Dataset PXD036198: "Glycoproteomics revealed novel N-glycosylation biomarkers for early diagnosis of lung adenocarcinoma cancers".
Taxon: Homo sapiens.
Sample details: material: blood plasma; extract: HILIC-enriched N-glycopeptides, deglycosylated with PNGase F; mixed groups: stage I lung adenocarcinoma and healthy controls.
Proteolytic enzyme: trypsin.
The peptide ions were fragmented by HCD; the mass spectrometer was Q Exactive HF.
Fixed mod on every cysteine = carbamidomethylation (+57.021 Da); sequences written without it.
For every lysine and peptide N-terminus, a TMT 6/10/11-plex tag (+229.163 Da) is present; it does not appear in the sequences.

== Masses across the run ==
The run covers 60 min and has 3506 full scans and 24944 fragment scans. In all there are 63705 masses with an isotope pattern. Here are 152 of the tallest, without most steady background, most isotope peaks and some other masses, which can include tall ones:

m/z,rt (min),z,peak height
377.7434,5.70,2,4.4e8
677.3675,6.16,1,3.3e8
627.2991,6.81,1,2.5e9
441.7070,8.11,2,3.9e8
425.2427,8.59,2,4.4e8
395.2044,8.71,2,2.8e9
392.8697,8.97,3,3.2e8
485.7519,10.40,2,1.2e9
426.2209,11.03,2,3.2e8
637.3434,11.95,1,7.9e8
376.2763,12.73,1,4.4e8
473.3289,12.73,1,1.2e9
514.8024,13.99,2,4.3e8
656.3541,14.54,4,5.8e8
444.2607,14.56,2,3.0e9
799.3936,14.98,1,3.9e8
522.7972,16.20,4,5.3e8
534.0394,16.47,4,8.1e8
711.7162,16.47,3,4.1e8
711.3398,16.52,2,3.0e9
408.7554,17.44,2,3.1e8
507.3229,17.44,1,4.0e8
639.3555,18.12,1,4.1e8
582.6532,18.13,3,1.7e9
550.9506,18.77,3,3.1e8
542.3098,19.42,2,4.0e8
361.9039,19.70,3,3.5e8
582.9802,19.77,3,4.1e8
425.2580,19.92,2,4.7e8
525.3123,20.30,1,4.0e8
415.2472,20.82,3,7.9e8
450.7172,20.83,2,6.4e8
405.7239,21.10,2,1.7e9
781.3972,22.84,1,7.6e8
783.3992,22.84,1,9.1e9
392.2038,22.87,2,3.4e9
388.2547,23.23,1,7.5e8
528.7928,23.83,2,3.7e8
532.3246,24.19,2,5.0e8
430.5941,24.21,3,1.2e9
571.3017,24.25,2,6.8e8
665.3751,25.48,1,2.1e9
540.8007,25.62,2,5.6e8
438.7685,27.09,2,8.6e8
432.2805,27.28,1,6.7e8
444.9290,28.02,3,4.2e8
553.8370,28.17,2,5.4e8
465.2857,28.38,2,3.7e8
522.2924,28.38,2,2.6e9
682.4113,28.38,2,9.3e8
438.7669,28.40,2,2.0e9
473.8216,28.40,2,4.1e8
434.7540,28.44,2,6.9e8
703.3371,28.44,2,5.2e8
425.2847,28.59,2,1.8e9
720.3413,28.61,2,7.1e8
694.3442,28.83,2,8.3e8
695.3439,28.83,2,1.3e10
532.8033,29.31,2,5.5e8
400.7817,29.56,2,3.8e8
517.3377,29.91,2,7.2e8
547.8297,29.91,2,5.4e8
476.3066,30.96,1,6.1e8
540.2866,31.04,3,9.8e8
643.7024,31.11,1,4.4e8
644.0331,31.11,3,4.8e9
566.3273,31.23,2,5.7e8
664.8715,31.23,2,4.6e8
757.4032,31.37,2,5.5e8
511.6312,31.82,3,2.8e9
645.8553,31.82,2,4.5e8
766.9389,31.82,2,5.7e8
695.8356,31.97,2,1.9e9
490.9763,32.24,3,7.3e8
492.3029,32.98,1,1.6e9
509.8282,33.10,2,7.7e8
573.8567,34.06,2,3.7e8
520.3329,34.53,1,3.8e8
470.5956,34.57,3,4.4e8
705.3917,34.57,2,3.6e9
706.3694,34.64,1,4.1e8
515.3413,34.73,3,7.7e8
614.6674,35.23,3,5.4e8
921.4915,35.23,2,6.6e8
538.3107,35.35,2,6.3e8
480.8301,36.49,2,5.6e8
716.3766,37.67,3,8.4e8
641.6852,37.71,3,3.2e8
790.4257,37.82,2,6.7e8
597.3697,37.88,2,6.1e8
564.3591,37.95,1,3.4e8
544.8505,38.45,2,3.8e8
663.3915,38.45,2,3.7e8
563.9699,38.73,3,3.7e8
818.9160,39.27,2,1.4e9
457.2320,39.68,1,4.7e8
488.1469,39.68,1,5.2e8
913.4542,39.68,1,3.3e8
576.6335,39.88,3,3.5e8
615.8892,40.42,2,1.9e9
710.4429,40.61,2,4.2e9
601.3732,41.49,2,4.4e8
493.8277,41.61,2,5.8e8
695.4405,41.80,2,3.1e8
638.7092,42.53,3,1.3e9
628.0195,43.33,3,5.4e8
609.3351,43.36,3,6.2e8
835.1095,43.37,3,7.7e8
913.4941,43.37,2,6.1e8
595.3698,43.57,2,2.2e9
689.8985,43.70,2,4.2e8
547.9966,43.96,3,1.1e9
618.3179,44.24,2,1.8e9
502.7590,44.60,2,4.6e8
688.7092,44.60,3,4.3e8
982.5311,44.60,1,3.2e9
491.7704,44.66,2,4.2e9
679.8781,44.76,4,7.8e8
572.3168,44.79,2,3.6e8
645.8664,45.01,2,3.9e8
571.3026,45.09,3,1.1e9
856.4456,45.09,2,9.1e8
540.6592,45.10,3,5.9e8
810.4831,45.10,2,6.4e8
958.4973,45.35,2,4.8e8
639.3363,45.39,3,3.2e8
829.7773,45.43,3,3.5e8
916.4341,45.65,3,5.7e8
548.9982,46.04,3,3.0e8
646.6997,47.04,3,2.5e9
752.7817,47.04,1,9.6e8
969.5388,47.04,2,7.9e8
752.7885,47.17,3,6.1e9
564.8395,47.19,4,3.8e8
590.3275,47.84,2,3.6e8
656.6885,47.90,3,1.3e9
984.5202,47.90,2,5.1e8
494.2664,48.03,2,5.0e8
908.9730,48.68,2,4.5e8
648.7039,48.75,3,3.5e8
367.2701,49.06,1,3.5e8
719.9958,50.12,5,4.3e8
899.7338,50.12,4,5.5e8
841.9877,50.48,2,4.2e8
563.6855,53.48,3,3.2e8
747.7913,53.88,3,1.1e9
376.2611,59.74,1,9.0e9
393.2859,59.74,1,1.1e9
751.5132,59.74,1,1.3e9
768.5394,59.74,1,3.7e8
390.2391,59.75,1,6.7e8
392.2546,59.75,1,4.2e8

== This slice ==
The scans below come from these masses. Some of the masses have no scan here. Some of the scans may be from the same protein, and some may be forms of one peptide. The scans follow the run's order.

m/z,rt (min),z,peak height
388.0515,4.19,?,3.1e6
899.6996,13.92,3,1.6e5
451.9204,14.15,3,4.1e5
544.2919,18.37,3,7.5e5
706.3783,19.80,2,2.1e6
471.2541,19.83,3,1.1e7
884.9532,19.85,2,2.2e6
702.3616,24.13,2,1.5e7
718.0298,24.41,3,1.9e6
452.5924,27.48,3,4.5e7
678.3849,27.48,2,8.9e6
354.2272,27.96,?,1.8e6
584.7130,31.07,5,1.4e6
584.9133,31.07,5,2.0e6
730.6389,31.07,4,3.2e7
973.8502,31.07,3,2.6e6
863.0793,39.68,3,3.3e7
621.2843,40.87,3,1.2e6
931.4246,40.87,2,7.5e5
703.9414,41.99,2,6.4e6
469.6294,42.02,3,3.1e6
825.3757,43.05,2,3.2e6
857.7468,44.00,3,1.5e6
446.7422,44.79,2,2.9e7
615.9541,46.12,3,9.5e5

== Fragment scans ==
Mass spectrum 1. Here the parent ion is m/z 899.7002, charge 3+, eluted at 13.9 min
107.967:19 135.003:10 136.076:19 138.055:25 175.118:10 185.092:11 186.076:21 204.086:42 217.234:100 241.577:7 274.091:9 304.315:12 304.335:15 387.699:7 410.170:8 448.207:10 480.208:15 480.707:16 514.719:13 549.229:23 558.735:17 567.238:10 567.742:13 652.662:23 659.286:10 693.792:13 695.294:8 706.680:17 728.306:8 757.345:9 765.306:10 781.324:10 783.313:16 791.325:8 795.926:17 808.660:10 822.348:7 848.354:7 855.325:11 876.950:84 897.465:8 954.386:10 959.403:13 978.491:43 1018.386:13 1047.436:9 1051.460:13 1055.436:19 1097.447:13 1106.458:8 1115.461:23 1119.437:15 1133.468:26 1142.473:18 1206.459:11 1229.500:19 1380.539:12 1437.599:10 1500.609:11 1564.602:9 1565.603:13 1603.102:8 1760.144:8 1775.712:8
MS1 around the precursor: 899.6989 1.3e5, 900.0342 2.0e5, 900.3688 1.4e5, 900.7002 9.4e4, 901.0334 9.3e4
Ranked matches:
1. QHM[+15.9949]DSDSSPSSSSTYCNQM[+15.9949]MR	55%
2. QHM[+15.9949]DSDSSPSSSSTYCNQMM[+15.9949]R	40%
Positional isomers that this scan does not fully resolve.
Interpreted peaks for the leading candidate: y(1) +R 175.118 | y(5) 695.294 | y(6) +C 855.325 | y(7) +Y 1018.386 | y(8) +T 1119.437 | y(9) +S 1206.459 | y(11) +SS 1380.539 | y(13) +PS 1564.602 | b(4) 757.345 | b(6) +SD 959.403 | b(6)++ 480.208 | b(8) +SS 1133.468 | b(8)++ 567.238 | b(10)++ +PS 659.286 | y(6)-CH4SO 791.325 | y(7)-CH4SO 954.386 | y(8)-CH4SO 1055.436 | y(9)-CH4SO 1142.473 | y(10)-CH4SO 1229.500 | y(13)-CH4SO 1500.609 | b(7)-H2O++ 514.719 | b(8)-H2O 1115.461 | b(8)-NH3++ 558.735 | b(11)-H2O++ 693.792 | b(13)-NH3++ 781.324 | immonium Y 136.076 | b(6)++ 13C 480.707 | b(8)++ 13C 567.742 | y(13) 13C 1565.603

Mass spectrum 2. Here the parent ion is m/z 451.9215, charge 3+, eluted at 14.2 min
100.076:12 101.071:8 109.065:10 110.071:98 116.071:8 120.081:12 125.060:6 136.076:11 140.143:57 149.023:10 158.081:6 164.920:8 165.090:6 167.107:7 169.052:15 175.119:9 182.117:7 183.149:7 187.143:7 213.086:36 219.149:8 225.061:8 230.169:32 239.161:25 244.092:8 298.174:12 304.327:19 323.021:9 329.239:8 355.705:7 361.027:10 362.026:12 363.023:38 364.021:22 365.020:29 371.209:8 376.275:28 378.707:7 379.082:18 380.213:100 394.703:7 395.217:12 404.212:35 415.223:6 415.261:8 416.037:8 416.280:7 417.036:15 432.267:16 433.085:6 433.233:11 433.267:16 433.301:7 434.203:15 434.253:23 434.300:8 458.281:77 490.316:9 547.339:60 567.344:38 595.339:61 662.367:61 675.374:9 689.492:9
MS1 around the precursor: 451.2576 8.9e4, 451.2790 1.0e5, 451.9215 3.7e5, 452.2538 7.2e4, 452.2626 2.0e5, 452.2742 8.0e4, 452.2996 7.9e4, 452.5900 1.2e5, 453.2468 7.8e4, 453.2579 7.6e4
Ranked matches:
1. VQ[+0.9840]HPN[+0.9840]GNK	99%
Interpreted peaks: y(1) +K 376.275 | y(2) +N 490.316 | y(3) +G 547.339 | y(4) +N[+0.9840] 662.367 | y(5)++ +P 380.213 | b(1) +V 329.239 | b(2) +Q[+0.9840] 458.281 | b(3) +H 595.339 | b(3)++ 298.174 | b(5)++ +PN[+0.9840] 404.212 | a(3) 567.344 | int(PN[+0.9840]) 213.086 | immonium H 110.071 | cleaved tag 230.169

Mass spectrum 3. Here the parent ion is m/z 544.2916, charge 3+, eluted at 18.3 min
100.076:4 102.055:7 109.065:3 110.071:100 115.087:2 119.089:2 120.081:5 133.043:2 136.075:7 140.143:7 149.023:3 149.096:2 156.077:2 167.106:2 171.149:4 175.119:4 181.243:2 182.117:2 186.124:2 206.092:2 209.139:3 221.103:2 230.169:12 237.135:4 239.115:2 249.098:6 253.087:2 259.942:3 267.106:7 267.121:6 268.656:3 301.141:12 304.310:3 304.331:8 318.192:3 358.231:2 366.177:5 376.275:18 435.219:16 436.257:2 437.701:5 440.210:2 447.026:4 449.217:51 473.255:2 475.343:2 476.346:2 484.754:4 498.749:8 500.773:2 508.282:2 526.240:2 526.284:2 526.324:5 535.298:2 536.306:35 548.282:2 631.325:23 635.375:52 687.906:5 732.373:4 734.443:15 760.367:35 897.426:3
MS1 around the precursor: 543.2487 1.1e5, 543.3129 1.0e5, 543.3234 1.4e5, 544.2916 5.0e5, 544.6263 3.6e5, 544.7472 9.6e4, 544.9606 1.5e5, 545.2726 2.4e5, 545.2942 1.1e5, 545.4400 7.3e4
Ranked matches:
1. QGTDEHVVCK	99%
Interpreted peaks: y(1) +K 376.275 | y(2) +C 536.306 | y(2)++ 268.656 | y(3) +V 635.375 | y(3)++ 318.192 | y(4) +V 734.443 | y(5)++ +H 436.257 | y(6)++ +E 500.773 | b(1) +Q 358.231 | b(4) +GTD 631.325 | b(5) +E 760.367 | b(6) +H 897.426 | b(6)++ 449.217 | b(7)++ +V 498.749 | b(8)++ +V 548.282 | b(6)-H2O++ 440.210 | a(5) 732.373 | int(HV-CO) 209.139 | int(HV) 237.135 | int(EH-CO) 239.115 | int(EH-H2O) 249.098 | int(EH) 267.106 | int(EHV) 366.177 | immonium E 102.055 | immonium H 110.071 | immonium C(cam) 133.043 | cleaved tag 230.169

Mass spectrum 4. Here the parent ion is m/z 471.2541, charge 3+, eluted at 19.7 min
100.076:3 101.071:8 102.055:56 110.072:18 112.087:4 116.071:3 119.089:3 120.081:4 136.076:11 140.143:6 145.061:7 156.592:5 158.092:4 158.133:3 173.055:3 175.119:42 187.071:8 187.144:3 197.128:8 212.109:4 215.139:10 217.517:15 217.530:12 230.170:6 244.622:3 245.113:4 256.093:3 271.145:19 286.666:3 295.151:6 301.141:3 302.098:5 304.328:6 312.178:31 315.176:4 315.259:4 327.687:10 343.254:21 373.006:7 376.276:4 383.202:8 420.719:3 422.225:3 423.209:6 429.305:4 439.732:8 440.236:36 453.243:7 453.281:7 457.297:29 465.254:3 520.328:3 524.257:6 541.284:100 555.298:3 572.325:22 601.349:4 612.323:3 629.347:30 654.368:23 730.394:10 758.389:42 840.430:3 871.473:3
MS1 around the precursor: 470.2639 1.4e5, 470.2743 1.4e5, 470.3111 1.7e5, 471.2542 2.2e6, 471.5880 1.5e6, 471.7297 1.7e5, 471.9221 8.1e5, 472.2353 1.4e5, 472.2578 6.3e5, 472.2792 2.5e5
Ranked matches:
1. LNN[+0.9840]GEITQHR	99%
Interpreted peaks: y(1) +R 175.119 | y(2) +H 312.178 | y(2)++ 156.592 | y(3) +Q 440.236 | y(4) +T 541.284 | y(4)++ 271.145 | y(5) +I 654.368 | y(5)++ 327.687 | y(7) +GE 840.430 | y(7)++ 420.719 | b(1) +L 343.254 | b(2) +N 457.297 | b(3) +N[+0.9840] 572.325 | b(4) +G 629.347 | b(5) +E 758.389 | b(6) +I 871.473 | y(1)-NH3 158.092 | y(2)-NH3 295.151 | y(3)-H2O 422.225 | y(3)-NH3 423.209 | y(3)-NH3++ 212.109 | y(4)-NH3 524.257 | y(6)-H2O++ 383.202 | b(3)-NH3 555.298 | b(4)-NH3 612.323 | a(1) 315.259 | a(2) 429.305 | a(4) 601.349 | a(5) 730.394 | prec-H2O+++ 465.254 | int(N[+0.9840]G-CO) 145.061 | int(N[+0.9840]G) 173.055 | int(GE) 187.071 | int(IT-CO) 187.144 | int(IT-H2O) 197.128 | int(IT) 215.139 | int(N[+0.9840]GE) 302.098 | immonium Q 101.071 | immonium E 102.055 | immonium H 110.072 | immonium R-NH3 112.087 | cleaved tag 230.170

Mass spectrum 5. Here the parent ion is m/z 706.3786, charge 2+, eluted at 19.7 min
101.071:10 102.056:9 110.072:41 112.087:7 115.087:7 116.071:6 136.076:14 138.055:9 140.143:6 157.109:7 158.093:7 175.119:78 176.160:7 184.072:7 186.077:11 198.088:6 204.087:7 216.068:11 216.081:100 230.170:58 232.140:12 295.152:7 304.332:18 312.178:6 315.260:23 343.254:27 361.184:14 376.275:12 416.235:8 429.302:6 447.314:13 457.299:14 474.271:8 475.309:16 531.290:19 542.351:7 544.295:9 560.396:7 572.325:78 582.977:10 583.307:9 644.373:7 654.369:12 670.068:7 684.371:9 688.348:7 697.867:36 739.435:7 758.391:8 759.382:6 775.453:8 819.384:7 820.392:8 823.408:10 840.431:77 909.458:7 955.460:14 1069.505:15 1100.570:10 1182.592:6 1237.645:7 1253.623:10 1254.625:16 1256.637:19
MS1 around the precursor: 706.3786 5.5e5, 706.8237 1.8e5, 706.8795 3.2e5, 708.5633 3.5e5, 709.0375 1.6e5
Same neutral mass as scan 4, in a different charge state and at about the same time. The peaks in common include that scan's b(1), b(2), b(3), b(5), y(1), y(2), y(5) and y(7).
Ranked matches:
1. LNN[+0.9840]GEITQHR	99%
Interpreted peaks: y(1) +R 175.119 | y(2) +H 312.178 | y(5) +ITQ 654.369 | y(7) +GE 840.431 | y(8) +N[+0.9840] 955.460 | y(9) +N 1069.505 | b(1) +L 343.254 | b(2) +N 457.299 | b(3) +N[+0.9840] 572.325 | b(5) +GE 758.391 | b(8) +ITQ 1100.570 | b(9) +H 1237.645 | y(1)-H2O 157.109 | y(1)-NH3 158.093 | y(2)-NH3 295.152 | y(7)-NH3 823.408 | a(1) 315.260 | a(2) 429.302 | prec-NH3++ 697.867 | immonium Q 101.071 | immonium E 102.056 | immonium H 110.072 | immonium R-NH3 112.087 | cleaved tag 230.170

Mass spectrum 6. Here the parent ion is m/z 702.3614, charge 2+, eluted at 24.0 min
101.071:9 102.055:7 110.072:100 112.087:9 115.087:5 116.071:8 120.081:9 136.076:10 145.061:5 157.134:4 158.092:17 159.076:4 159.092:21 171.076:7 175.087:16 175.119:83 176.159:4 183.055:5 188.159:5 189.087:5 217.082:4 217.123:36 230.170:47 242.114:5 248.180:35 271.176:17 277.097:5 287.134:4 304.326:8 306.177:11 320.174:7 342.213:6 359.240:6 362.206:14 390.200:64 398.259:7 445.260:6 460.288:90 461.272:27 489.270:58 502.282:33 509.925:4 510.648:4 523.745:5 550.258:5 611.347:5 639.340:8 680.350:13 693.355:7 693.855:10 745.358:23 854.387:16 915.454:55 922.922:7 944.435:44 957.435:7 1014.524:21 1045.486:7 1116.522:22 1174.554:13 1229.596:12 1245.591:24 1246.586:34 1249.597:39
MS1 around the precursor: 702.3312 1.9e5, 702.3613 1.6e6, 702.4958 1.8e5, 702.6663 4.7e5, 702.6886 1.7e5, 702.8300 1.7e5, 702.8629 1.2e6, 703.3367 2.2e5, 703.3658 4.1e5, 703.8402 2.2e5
Ranked matches:
1. CVPDQDTAIR	99%
Interpreted peaks: y(1) +R 175.119 | y(3) +AI 359.240 | y(4) +T 460.288 | y(8) 915.454 | y(9) +V 1014.524 | b(1) +C 390.200 | b(2) +V 489.270 | b(6) 944.435 | b(7) +T 1045.486 | b(8) +A 1116.522 | b(9) +I 1229.596 | y(1)-NH3 158.092 | y(2)-NH3 271.176 | y(3)-NH3 342.213 | a(1) 362.206 | a(2) 461.272 | prec-H2O++ 693.355 | prec-NH3++ 693.855 | int(DT-CO) 189.087 | int(DT) 217.082 | immonium Q 101.071 | immonium R-NH3 112.087 | cleaved tag 230.170

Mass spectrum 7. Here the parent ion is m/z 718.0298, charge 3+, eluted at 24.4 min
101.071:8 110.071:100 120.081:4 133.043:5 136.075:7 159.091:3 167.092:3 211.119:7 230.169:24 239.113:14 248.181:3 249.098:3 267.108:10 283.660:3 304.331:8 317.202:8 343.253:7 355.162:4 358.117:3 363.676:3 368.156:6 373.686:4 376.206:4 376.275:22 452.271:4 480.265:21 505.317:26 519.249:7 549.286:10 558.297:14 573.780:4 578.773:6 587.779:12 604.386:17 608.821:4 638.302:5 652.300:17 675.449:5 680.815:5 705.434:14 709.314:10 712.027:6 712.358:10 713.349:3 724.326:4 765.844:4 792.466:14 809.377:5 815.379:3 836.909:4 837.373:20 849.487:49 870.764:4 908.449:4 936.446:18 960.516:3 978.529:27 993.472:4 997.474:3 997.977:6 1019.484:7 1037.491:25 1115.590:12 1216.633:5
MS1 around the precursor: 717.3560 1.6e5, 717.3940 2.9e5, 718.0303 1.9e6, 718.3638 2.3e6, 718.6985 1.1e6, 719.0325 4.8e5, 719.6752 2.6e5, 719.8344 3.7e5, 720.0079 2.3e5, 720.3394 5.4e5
Ranked matches:
1. SYS[-18.0106]CQVTHEGSTVEK	90%
Interpreted peaks: y(1) +K 376.275 | y(2) +E 505.317 | y(3) +V 604.386 | y(4) +T 705.434 | y(5) +S 792.466 | y(6) +G 849.487 | y(7) +E 978.529 | y(8) +H 1115.590 | y(8)++ 558.297 | y(9) +T 1216.633 | y(9)++ 608.821 | y(13)++ 836.909 | b(1) +S 317.202 | b(2) +Y 480.265 | b(3) +S[-18.0106] 549.286 | b(4) +C 709.314 | b(5) +Q 837.373 | b(6) +V 936.446 | b(7) +T 1037.491 | b(8)++ +H 587.779 | b(9)++ +E 652.300 | b(10)++ +G 680.815 | b(11)++ +S 724.326 | y(7)-H2O 960.516 | b(7)-H2O 1019.484 | b(8)-H2O++ 578.773 | b(12)-H2O++ 765.844 | b(13)-H2O++ 815.379 | a(2) 452.271 | a(5) 809.377 | a(6) 908.449 | prec-H2O+++ 712.027 | prec-NH3+++ 712.358 | int(TH-CO) 211.119 | int(TH) 239.113 | int(HE-H2O) 249.098 | int(HE) 267.108 | int(S[-18.0106]CQ) 358.117 | int(THE) 368.156 | immonium Q 101.071 | immonium H 110.071 | immonium C(cam) 133.043 | immonium Y 136.075 | cleaved tag 230.169

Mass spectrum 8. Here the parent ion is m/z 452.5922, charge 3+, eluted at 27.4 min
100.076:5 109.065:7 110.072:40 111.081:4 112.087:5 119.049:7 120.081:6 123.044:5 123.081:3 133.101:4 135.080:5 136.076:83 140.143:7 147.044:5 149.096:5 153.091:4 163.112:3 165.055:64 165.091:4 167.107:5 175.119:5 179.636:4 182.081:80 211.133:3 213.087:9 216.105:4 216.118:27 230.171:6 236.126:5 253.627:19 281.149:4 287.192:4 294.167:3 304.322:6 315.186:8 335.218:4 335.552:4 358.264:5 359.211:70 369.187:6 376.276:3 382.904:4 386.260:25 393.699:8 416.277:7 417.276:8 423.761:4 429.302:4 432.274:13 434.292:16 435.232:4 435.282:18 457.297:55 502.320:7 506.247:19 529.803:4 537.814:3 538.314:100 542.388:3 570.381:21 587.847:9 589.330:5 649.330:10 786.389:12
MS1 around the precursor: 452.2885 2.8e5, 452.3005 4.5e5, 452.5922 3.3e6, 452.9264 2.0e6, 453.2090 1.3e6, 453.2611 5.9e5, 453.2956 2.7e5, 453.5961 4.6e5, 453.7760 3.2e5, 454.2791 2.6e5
Ranked matches:
1. GVALHRPDVY	99%
Interpreted peaks: y(1) +Y 182.081 | y(2) +V 281.149 | y(5) +RPD 649.330 | y(6) +H 786.389 | y(6)++ 393.699 | b(1) +G 287.192 | b(2) +V 386.260 | b(3) +A 457.297 | b(4) +L 570.381 | b(6)++ +HR 432.274 | b(8)++ +PD 538.314 | b(9)++ +V 587.847 | b(6)-NH3++ 423.761 | b(8)-NH3++ 529.803 | a(2) 358.264 | a(3) 429.302 | a(4) 542.388 | int(PD) 213.087 | int(HR) 294.167 | int(RPD) 369.187 | int(HRPD) 506.247 | immonium H 110.072 | immonium R-NH3 112.087 | immonium Y 136.076 | cleaved tag 230.171

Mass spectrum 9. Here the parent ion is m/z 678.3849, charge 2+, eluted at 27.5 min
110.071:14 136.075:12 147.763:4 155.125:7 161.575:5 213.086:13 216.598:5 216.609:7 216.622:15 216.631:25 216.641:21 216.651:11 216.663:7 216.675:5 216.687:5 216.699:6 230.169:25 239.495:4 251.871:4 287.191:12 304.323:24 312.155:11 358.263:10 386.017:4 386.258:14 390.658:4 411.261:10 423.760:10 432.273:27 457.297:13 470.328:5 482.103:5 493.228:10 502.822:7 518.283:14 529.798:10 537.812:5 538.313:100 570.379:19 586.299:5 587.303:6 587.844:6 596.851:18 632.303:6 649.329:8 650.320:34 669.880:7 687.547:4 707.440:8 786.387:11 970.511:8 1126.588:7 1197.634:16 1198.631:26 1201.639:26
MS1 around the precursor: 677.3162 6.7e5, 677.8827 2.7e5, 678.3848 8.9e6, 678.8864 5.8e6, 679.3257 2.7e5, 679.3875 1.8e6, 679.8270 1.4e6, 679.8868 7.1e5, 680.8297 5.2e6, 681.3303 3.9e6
Same neutral mass as scan 8, in a different charge state and at about the same time. Recurring here: that scan's b(2), b(3), b(4), b(6)++, b(8)++, b(9)++, y(5) and y(6).
Ranked matches:
1. GVALHRPDVY	99%
Interpreted peaks: y(4) 493.228 | y(5) +R 649.329 | y(6) +H 786.387 | y(8) +AL 970.511 | b(1) +G 287.191 | b(2) +V 386.258 | b(3) +A 457.297 | b(4) +L 570.379 | b(5) +H 707.440 | b(6)++ +R 432.273 | b(8)++ +PD 538.313 | b(9)++ +V 587.844 | y(5)-NH3 632.303 | b(6)-NH3++ 423.760 | b(8)-NH3++ 529.798 | a(2) 358.263 | int(PD) 213.086 | int(PDV) 312.155 | immonium H 110.071 | immonium Y 136.075 | cleaved tag 230.169

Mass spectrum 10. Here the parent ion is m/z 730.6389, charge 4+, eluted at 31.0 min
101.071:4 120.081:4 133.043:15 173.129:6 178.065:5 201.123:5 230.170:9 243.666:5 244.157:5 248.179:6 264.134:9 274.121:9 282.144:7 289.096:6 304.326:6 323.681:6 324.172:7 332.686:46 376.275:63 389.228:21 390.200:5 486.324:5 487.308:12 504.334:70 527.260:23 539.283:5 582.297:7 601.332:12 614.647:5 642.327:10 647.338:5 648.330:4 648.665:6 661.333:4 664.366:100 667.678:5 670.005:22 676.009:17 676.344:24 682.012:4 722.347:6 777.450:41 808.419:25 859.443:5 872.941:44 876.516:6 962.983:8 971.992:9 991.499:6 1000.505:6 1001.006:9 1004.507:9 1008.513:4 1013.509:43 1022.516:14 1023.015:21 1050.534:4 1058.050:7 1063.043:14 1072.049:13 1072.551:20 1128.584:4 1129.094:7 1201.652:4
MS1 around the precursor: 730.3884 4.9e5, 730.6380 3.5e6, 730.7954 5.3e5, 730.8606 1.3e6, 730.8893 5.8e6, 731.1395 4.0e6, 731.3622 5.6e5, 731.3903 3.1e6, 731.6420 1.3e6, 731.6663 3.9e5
Ranked matches:
1. CHPGYKPTTDEPTTVICQK	99%
Interpreted peaks: y(1) +K 376.275 | y(2) +Q 504.334 | y(3) +C 664.366 | y(3)++ 332.686 | y(4) +I 777.450 | y(4)++ 389.228 | y(5) +V 876.516 | b(1) +C 390.200 | b(2) +H 527.260 | b(2)++ 264.134 | b(6) 1201.652 | b(6)++ 601.332 | b(10)++ 808.419 | b(10)+++ 539.283 | b(11)++ +E 872.941 | b(11)+++ 582.297 | b(12)+++ +P 614.647 | b(13)++ +T 971.992 | b(13)+++ 648.330 | b(14)++ +T 1022.516 | b(14)+++ 682.012 | b(15)++ +V 1072.049 | b(16)++ +I 1128.584 | y(2)-H2O 486.324 | y(2)-NH3 487.308 | y(2)-NH3++ 244.157 | y(3)-NH3 647.338 | y(3)-NH3++ 324.172 | b(13)-H2O++ 962.983 | b(14)-H2O++ 1013.509 | b(15)-H2O++ 1063.043 | int(TV-CO) 173.129 | int(TV) 201.123 | int(IC) 274.121 | int(CQ) 289.096 | immonium Q 101.071 | immonium C(cam) 133.043 | cleaved tag 230.170 | b(13)+++ 13C 648.665 | b(14)++ 13C 1023.015 | b(15)++ 13C 1072.551 | b(16)++ 13C 1129.094

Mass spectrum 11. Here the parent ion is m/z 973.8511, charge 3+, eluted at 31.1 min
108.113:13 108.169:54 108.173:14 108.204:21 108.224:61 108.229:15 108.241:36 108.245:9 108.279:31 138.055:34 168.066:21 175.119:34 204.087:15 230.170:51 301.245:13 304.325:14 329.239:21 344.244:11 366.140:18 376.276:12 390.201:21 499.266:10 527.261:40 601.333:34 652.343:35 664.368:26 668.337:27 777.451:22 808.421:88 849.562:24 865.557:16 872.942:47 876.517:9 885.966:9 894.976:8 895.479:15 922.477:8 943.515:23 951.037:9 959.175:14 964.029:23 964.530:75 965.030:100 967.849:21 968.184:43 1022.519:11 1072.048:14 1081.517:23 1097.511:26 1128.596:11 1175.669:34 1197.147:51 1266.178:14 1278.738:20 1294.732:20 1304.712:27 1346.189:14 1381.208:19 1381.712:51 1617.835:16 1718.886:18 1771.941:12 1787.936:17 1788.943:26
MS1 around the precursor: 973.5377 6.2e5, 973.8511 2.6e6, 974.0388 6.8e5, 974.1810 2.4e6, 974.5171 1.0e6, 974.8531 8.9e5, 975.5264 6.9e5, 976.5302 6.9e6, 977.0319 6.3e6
The same neutral mass as scan 10, in a different charge state and at about the same time. Shared peaks include that scan's b(11)++, b(14)++, b(15)++, b(16)++, y(1), y(3), y(4) and y(5).
Ranked matches:
1. CHPGYKPTTDEPTTVICQK	99%
Interpreted peaks: y(1) +K 376.276 | y(3) +CQ 664.368 | y(4) +I 777.451 | y(5) +V 876.517 | y(8) +PTT 1175.669 | y(9) +E 1304.712 | y(13) 1718.886 | y(17)++ 1197.147 | b(1) +C 390.201 | b(2) +H 527.261 | b(6)++ 601.333 | b(10)++ 808.421 | b(11)++ +E 872.942 | b(14)++ +PTT 1022.519 | b(15)++ +V 1072.048 | b(16)++ +I 1128.596 | a(2) 499.266 | prec-H2O+++ 967.849 | prec-NH3+++ 968.184 | cleaved tag 230.170

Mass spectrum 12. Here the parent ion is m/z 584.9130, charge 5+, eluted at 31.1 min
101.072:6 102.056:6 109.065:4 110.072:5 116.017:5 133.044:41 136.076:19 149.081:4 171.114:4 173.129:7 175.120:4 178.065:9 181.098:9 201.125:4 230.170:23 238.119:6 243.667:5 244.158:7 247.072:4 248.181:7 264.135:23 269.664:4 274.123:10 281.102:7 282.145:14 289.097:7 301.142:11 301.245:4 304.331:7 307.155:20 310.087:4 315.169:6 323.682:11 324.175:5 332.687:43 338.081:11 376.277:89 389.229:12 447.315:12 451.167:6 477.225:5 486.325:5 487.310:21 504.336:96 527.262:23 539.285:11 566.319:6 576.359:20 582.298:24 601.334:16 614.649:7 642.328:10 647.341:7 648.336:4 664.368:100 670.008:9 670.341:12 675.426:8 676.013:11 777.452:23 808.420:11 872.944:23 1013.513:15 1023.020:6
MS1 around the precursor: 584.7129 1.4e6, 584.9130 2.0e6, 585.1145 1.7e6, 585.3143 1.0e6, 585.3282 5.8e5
Ranked matches:
1. CHPGYKPTTDEPTTVICQK via the M+1 peak	99%
Interpreted peaks: y(1) +K 376.277 | y(2) +Q 504.336 | y(3) +C 664.368 | y(3)++ 332.687 | y(4) +I 777.452 | y(4)++ 389.229 | b(2) +CH 527.262 | b(2)++ 264.135 | b(6)++ 601.334 | b(10)++ 808.420 | b(10)+++ 539.285 | b(11)++ +E 872.944 | b(11)+++ 582.298 | b(12)+++ +P 614.649 | b(13)+++ +T 648.336 | y(2)-H2O 486.325 | y(2)-NH3 487.310 | y(2)-NH3++ 244.158 | y(3)-NH3 647.341 | y(3)-NH3++ 324.175 | b(14)-H2O++ 1013.513 | int(TV-CO) 173.129 | int(TV) 201.125 | int(IC) 274.123 | int(CQ) 289.097 | immonium Q 101.072 | immonium E 102.056 | immonium H 110.072 | immonium C(cam) 133.044 | immonium Y 136.076 | cleaved tag 230.170

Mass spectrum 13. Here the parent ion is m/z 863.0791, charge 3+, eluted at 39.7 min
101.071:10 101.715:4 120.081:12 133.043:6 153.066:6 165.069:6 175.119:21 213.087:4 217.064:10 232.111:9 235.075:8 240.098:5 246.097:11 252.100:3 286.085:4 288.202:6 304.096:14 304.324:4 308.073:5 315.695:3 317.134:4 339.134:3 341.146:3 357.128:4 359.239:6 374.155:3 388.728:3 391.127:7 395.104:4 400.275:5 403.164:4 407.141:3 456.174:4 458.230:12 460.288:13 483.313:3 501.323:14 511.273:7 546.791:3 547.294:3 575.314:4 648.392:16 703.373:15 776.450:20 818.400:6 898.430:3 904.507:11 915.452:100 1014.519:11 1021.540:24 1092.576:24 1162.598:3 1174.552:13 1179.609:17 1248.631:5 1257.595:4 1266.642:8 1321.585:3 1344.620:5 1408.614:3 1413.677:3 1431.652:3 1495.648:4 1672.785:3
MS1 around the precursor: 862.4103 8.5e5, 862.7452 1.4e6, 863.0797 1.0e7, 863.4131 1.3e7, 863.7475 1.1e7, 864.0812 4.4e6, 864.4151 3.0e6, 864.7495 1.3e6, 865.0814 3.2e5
Ranked matches:
1. GLTFQQN[+0.9840]ASSM[+15.9949]CVPDQDTAIR via the M+2 peak	65%
2. GLTFQQNASSM[+15.9949]CVPDQDTAIR via the M+3 peak	25%
Deamidation and a 13C precursor both add about 1 Da.
Interpreted peaks for the leading candidate: y(1) +R 175.119 | y(2) +I 288.202 | y(3) +A 359.239 | y(4) +T 460.288 | y(5) +D 575.314 | y(6) +Q 703.373 | y(7) +D 818.400 | y(8) +P 915.452 | y(8)++ 458.230 | y(9) +V 1014.519 | y(10) +C 1174.552 | y(11) +M[+15.9949] 1321.585 | y(12) +S 1408.614 | y(13) +S 1495.648 | b(2) +GL 400.275 | b(3) +T 501.323 | b(4) +F 648.392 | b(5) +Q 776.450 | b(6) +Q 904.507 | y(8)-NH3 898.430 | y(11)-CH4SO 1257.595 | y(12)-CH4SO 1344.620 | y(13)-CH4SO 1431.652 | b(3)-H2O 483.313 | int(PD) 213.087 | int(SM[+15.9949]-H2O) 217.064 | int(SM[+15.9949]) 235.075 | int(M[+15.9949]C) 308.073 | int(PDQ) 341.146 | int(SM[+15.9949]C) 395.104 | int(M[+15.9949]CV) 407.141 | int(PDQD) 456.174 | immonium Q 101.071 | immonium F 120.081 | immonium C(cam) 133.043

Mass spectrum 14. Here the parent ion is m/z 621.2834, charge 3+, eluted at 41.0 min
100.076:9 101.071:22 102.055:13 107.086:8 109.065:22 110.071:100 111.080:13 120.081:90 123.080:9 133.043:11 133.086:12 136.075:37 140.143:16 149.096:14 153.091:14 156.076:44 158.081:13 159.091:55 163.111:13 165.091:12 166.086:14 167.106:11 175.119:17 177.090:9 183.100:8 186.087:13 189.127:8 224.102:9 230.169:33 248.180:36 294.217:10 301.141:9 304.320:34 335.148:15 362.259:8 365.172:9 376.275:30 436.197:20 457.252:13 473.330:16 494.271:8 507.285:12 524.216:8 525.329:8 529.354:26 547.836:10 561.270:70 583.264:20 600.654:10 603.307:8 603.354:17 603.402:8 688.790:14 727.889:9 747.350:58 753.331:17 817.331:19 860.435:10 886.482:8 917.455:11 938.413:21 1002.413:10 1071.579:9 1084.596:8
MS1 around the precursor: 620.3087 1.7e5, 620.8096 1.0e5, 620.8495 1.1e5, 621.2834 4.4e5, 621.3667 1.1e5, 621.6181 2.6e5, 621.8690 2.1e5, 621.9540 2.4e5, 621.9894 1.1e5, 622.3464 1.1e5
Ranked matches:
1. ESDWLGQSM[+15.9949]FTCR	99%
Interpreted peaks: y(1) +R 175.119 | y(2) +C 335.148 | y(3) +T 436.197 | y(4) +F 583.264 | y(6) +SM[+15.9949] 817.331 | y(8) +GQ 1002.413 | b(3) +ESD 561.270 | b(4) +W 747.350 | b(5) +L 860.435 | b(6) +G 917.455 | y(6)-CH4SO 753.331 | y(8)-CH4SO 938.413 | immonium Q 101.071 | immonium E 102.055 | immonium F 120.081 | immonium C(cam) 133.043 | immonium W 159.091 | cleaved tag 230.169

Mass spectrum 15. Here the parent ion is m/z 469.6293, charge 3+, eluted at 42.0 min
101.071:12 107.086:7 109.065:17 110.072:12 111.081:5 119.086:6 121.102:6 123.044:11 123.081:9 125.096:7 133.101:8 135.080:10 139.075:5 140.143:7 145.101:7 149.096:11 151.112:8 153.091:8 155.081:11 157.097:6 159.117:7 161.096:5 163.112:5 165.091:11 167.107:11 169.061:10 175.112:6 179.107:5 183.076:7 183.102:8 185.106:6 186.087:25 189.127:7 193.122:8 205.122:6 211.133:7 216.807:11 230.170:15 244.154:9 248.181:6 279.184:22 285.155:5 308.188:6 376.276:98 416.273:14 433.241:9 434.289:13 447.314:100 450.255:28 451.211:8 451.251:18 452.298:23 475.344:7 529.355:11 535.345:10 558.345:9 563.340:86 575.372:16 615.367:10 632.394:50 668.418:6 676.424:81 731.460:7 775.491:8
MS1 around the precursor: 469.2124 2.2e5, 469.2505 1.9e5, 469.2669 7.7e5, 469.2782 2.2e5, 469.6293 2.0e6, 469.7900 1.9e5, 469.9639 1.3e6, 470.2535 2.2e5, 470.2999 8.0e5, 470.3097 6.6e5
Ranked matches:
1. GYILVGQAK	99%
Interpreted peaks: y(1) +K 376.276 | y(2) +A 447.314 | y(3) +Q 575.372 | y(4) +G 632.394 | y(5) +V 731.460 | b(2) +GY 450.255 | b(3) +I 563.340 | b(4) +L 676.424 | b(5) +V 775.491 | y(3)-NH3 558.345 | y(4)-NH3 615.367 | y(4)-NH3++ 308.188 | a(3) 535.345 | int(VG) 157.097 | int(GQ) 186.087 | int(VGQ) 285.155 | immonium Q 101.071 | cleaved tag 230.170

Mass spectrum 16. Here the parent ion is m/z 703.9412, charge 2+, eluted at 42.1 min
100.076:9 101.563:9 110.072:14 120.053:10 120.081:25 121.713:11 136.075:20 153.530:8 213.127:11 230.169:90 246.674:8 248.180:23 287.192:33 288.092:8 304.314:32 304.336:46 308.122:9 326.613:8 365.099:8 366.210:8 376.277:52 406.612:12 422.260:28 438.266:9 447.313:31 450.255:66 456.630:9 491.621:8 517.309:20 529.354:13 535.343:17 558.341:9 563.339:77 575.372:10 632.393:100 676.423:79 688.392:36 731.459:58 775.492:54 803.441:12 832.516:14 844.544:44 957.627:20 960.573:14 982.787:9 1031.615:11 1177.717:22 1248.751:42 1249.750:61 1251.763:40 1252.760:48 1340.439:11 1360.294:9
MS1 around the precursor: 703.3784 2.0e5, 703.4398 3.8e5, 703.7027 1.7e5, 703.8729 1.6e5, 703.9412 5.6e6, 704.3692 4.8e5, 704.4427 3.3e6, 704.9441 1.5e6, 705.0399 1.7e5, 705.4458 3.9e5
Same neutral mass as scan 15, in a different charge state and at about the same time. Recurring here: that scan's b(3), b(4), b(5), y(1), y(2), y(3), y(4) and y(5).
Ranked matches:
1. GYILVGQAK	99%
Interpreted peaks: y(1) +K 376.277 | y(2) +A 447.313 | y(3) +Q 575.372 | y(4) +G 632.393 | y(5) +V 731.459 | y(6) +L 844.544 | y(7) +I 957.627 | b(1) +G 287.192 | b(2) +Y 450.255 | b(3) +I 563.339 | b(4) +L 676.423 | b(5) +V 775.492 | b(6) +G 832.516 | b(7) +Q 960.573 | b(8) +A 1031.615 | y(3)-NH3 558.341 | a(2) 422.260 | a(3) 535.343 | immonium Y 136.075 | cleaved tag 230.169

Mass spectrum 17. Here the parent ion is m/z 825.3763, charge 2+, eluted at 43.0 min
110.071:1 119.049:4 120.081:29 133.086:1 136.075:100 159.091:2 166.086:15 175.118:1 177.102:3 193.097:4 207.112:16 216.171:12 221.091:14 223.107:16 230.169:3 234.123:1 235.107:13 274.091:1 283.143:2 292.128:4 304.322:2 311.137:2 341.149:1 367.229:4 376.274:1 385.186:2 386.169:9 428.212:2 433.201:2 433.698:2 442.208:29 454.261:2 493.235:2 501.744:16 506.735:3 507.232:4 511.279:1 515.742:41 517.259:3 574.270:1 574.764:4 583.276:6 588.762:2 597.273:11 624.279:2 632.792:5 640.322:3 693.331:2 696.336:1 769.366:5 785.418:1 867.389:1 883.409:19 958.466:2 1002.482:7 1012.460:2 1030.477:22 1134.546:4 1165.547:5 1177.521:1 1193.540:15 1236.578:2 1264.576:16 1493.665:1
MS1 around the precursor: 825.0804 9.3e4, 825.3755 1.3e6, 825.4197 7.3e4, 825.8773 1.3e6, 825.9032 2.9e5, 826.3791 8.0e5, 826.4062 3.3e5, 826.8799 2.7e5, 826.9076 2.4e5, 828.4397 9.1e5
Ranked matches:
1. HSGEENFYAYGF	99%
Interpreted peaks: y(1) +F 166.086 | y(2) +G 223.107 | y(3) +Y 386.169 | b(1) +H 367.229 | b(2) +S 454.261 | b(3) +G 511.279 | b(4) +E 640.322 | b(5) +E 769.366 | b(6) +N 883.409 | b(6)++ 442.208 | b(7) +F 1030.477 | b(7)++ 515.742 | b(8) +Y 1193.540 | b(8)++ 597.273 | b(9) +A 1264.576 | b(9)++ 632.792 | b(6)-H2O++ 433.201 | b(6)-NH3++ 433.698 | b(7)-H2O 1012.460 | b(7)-H2O++ 506.735 | b(7)-NH3++ 507.232 | b(8)-NH3++ 588.762 | b(9)-NH3++ 624.279 | a(7) 1002.482 | a(8) 1165.547 | a(9) 1236.578 | int(YG-CO) 193.097 | int(YA-CO) 207.112 | int(YG) 221.091 | int(YA) 235.107 | int(FY-CO) 283.143 | int(AYG) 292.128 | int(FY) 311.137 | immonium H 110.071 | immonium F 120.081 | immonium Y 136.075 | cleaved tag 230.169

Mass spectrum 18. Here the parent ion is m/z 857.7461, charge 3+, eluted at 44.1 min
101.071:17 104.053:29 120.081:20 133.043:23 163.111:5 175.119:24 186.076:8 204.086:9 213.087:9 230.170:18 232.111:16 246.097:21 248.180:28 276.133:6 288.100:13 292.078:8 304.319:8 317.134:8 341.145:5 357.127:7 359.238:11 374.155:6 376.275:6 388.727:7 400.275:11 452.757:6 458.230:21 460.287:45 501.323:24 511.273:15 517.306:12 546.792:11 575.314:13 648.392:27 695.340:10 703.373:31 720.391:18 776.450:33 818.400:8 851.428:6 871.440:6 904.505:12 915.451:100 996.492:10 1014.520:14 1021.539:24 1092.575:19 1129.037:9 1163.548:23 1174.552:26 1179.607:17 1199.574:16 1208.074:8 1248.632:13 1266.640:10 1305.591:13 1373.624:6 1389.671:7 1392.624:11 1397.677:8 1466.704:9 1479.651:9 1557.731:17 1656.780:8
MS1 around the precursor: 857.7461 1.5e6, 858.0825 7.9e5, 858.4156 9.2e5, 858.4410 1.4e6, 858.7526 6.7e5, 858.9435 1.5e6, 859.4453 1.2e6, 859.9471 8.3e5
Ranked matches:
1. GLTFQQN[+0.9840]ASSMCVPDQDTAIR via the M+2 peak	75%
2. GLTFQQNASSMCVPDQDTAIR via the M+3 peak	15%
Deamidation and a 13C precursor both add about 1 Da.
Interpreted peaks for the leading candidate: y(1) +R 175.119 | y(3) +AI 359.238 | y(4) +T 460.287 | y(5) +D 575.314 | y(6) +Q 703.373 | y(7) +D 818.400 | y(8) +P 915.451 | y(8)++ 458.230 | y(9) +V 1014.520 | y(10) +C 1174.552 | y(11) +M 1305.591 | y(12) +S 1392.624 | y(13) +S 1479.651 | b(2) +GL 400.275 | b(3) +T 501.323 | b(4) +F 648.392 | b(5) +Q 776.450 | b(6) +Q 904.505 | int(PD) 213.087 | int(FQ) 276.133 | int(MC) 292.078 | int(PDQ) 341.145 | immonium Q 101.071 | immonium M 104.053 | immonium F 120.081 | immonium C(cam) 133.043 | cleaved tag 230.170

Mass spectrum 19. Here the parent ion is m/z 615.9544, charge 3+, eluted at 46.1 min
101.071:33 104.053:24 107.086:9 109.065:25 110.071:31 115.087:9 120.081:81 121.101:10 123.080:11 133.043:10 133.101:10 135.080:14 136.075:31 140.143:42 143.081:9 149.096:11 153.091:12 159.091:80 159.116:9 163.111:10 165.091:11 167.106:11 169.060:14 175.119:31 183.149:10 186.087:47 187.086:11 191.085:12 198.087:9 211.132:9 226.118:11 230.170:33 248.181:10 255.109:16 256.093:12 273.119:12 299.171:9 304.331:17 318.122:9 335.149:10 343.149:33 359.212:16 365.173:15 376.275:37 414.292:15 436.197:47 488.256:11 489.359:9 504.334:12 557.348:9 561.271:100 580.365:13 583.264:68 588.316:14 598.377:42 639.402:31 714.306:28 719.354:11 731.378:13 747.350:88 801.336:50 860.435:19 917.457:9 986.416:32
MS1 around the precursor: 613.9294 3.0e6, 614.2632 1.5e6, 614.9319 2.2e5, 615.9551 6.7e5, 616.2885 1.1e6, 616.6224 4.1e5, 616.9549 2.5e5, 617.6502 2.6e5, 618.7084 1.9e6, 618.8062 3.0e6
Relative to scan 14, this peptide measures about 15.99 Da lighter. The peaks in common include scan 14's b(3), b(4), b(5), b(6), y(1), y(2), y(3) and y(4). Moved by the same mass: scan 14's y(6) to 801.336, y(8) to 986.416.
Ranked matches:
1. ESDWLGQSMFTCR	99%
Interpreted peaks: y(1) +R 175.119 | y(2) +C 335.149 | y(3) +T 436.197 | y(4) +F 583.264 | y(5) +M 714.306 | y(6) +S 801.336 | y(8) +GQ 986.416 | b(1) +E 359.212 | b(3) +SD 561.271 | b(4) +W 747.350 | b(5) +L 860.435 | b(6) +G 917.457 | y(2)-NH3 318.122 | a(4) 719.354 | int(GQ) 186.087 | int(GQS-H2O) 255.109 | int(GQS) 273.119 | int(LGQ) 299.171 | immonium Q 101.071 | immonium M 104.053 | immonium F 120.081 | immonium C(cam) 133.043 | immonium W 159.091 | cleaved tag 230.170

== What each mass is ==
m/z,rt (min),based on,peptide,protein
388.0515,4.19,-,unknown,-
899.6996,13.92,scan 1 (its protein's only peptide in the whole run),QHM[+15.9949]DSDSSPSSSSTYCNQM[+15.9949]MR (site uncertain),RNASE1 (rests on one peptide)
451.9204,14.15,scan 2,VQ[+0.9840]HPN[+0.9840]GNK,IGHM (or a close relative)
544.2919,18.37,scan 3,QGTDEHVVCK,IGHM
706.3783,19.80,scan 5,LNN[+0.9840]GEITQHR,C4BPA
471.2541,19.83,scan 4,LNN[+0.9840]GEITQHR,C4BPA
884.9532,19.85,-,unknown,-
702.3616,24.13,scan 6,CVPDQDTAIR,IGHM (or a close relative)
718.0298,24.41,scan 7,SYS[-18.0106]CQVTHEGSTVEK,Immunoglobulin lambda-1 light chain (P0DOX8) (or a close relative)
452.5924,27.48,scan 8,GVALHRPDVY,IGHM (or a close relative)
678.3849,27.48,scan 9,GVALHRPDVY,IGHM (or a close relative)
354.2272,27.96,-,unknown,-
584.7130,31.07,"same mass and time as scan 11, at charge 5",CHPGYKPTTDEPTTVICQK,C4BPA
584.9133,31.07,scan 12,CHPGYKPTTDEPTTVICQK via the M+1 peak,C4BPA
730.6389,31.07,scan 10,CHPGYKPTTDEPTTVICQK,C4BPA
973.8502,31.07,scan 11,CHPGYKPTTDEPTTVICQK,C4BPA
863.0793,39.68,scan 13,GLTFQQN[+0.9840]ASSM[+15.9949]CVPDQDTAIR via the M+2 peak (uncertain),IGHM (or a close relative)
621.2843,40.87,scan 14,ESDWLGQSM[+15.9949]FTCR,IGHM
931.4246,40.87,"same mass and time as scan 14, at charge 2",ESDWLGQSM[+15.9949]FTCR,IGHM
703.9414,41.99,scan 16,GYILVGQAK,C4BPA
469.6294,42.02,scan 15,GYILVGQAK,C4BPA
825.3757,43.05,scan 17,HSGEENFYAYGF,C4BPA
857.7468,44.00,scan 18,GLTFQQN[+0.9840]ASSMCVPDQDTAIR via the M+2 peak (uncertain),IGHM (or a close relative)
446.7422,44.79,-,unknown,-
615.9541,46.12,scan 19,ESDWLGQSMFTCR,IGHM

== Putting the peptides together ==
- Scans 2, 3, 6, 8, 9, 13, 14, 18 and 19: 6 peptides of Immunoglobulin heavy constant mu (IGHM, P01871). These scans cover residues 80-97, 186-198, 203-223 and 323-332 of its 474 residues. 4 of the peptides could also come from a close relative.
- Scans 4, 5, 10, 11, 12, 15, 16 and 17: 4 peptides of C4b-binding protein alpha chain (C4BPA, P04003). These scans cover residues 186-197, 332-350, 370-379 and 457-465 of its 597 residues.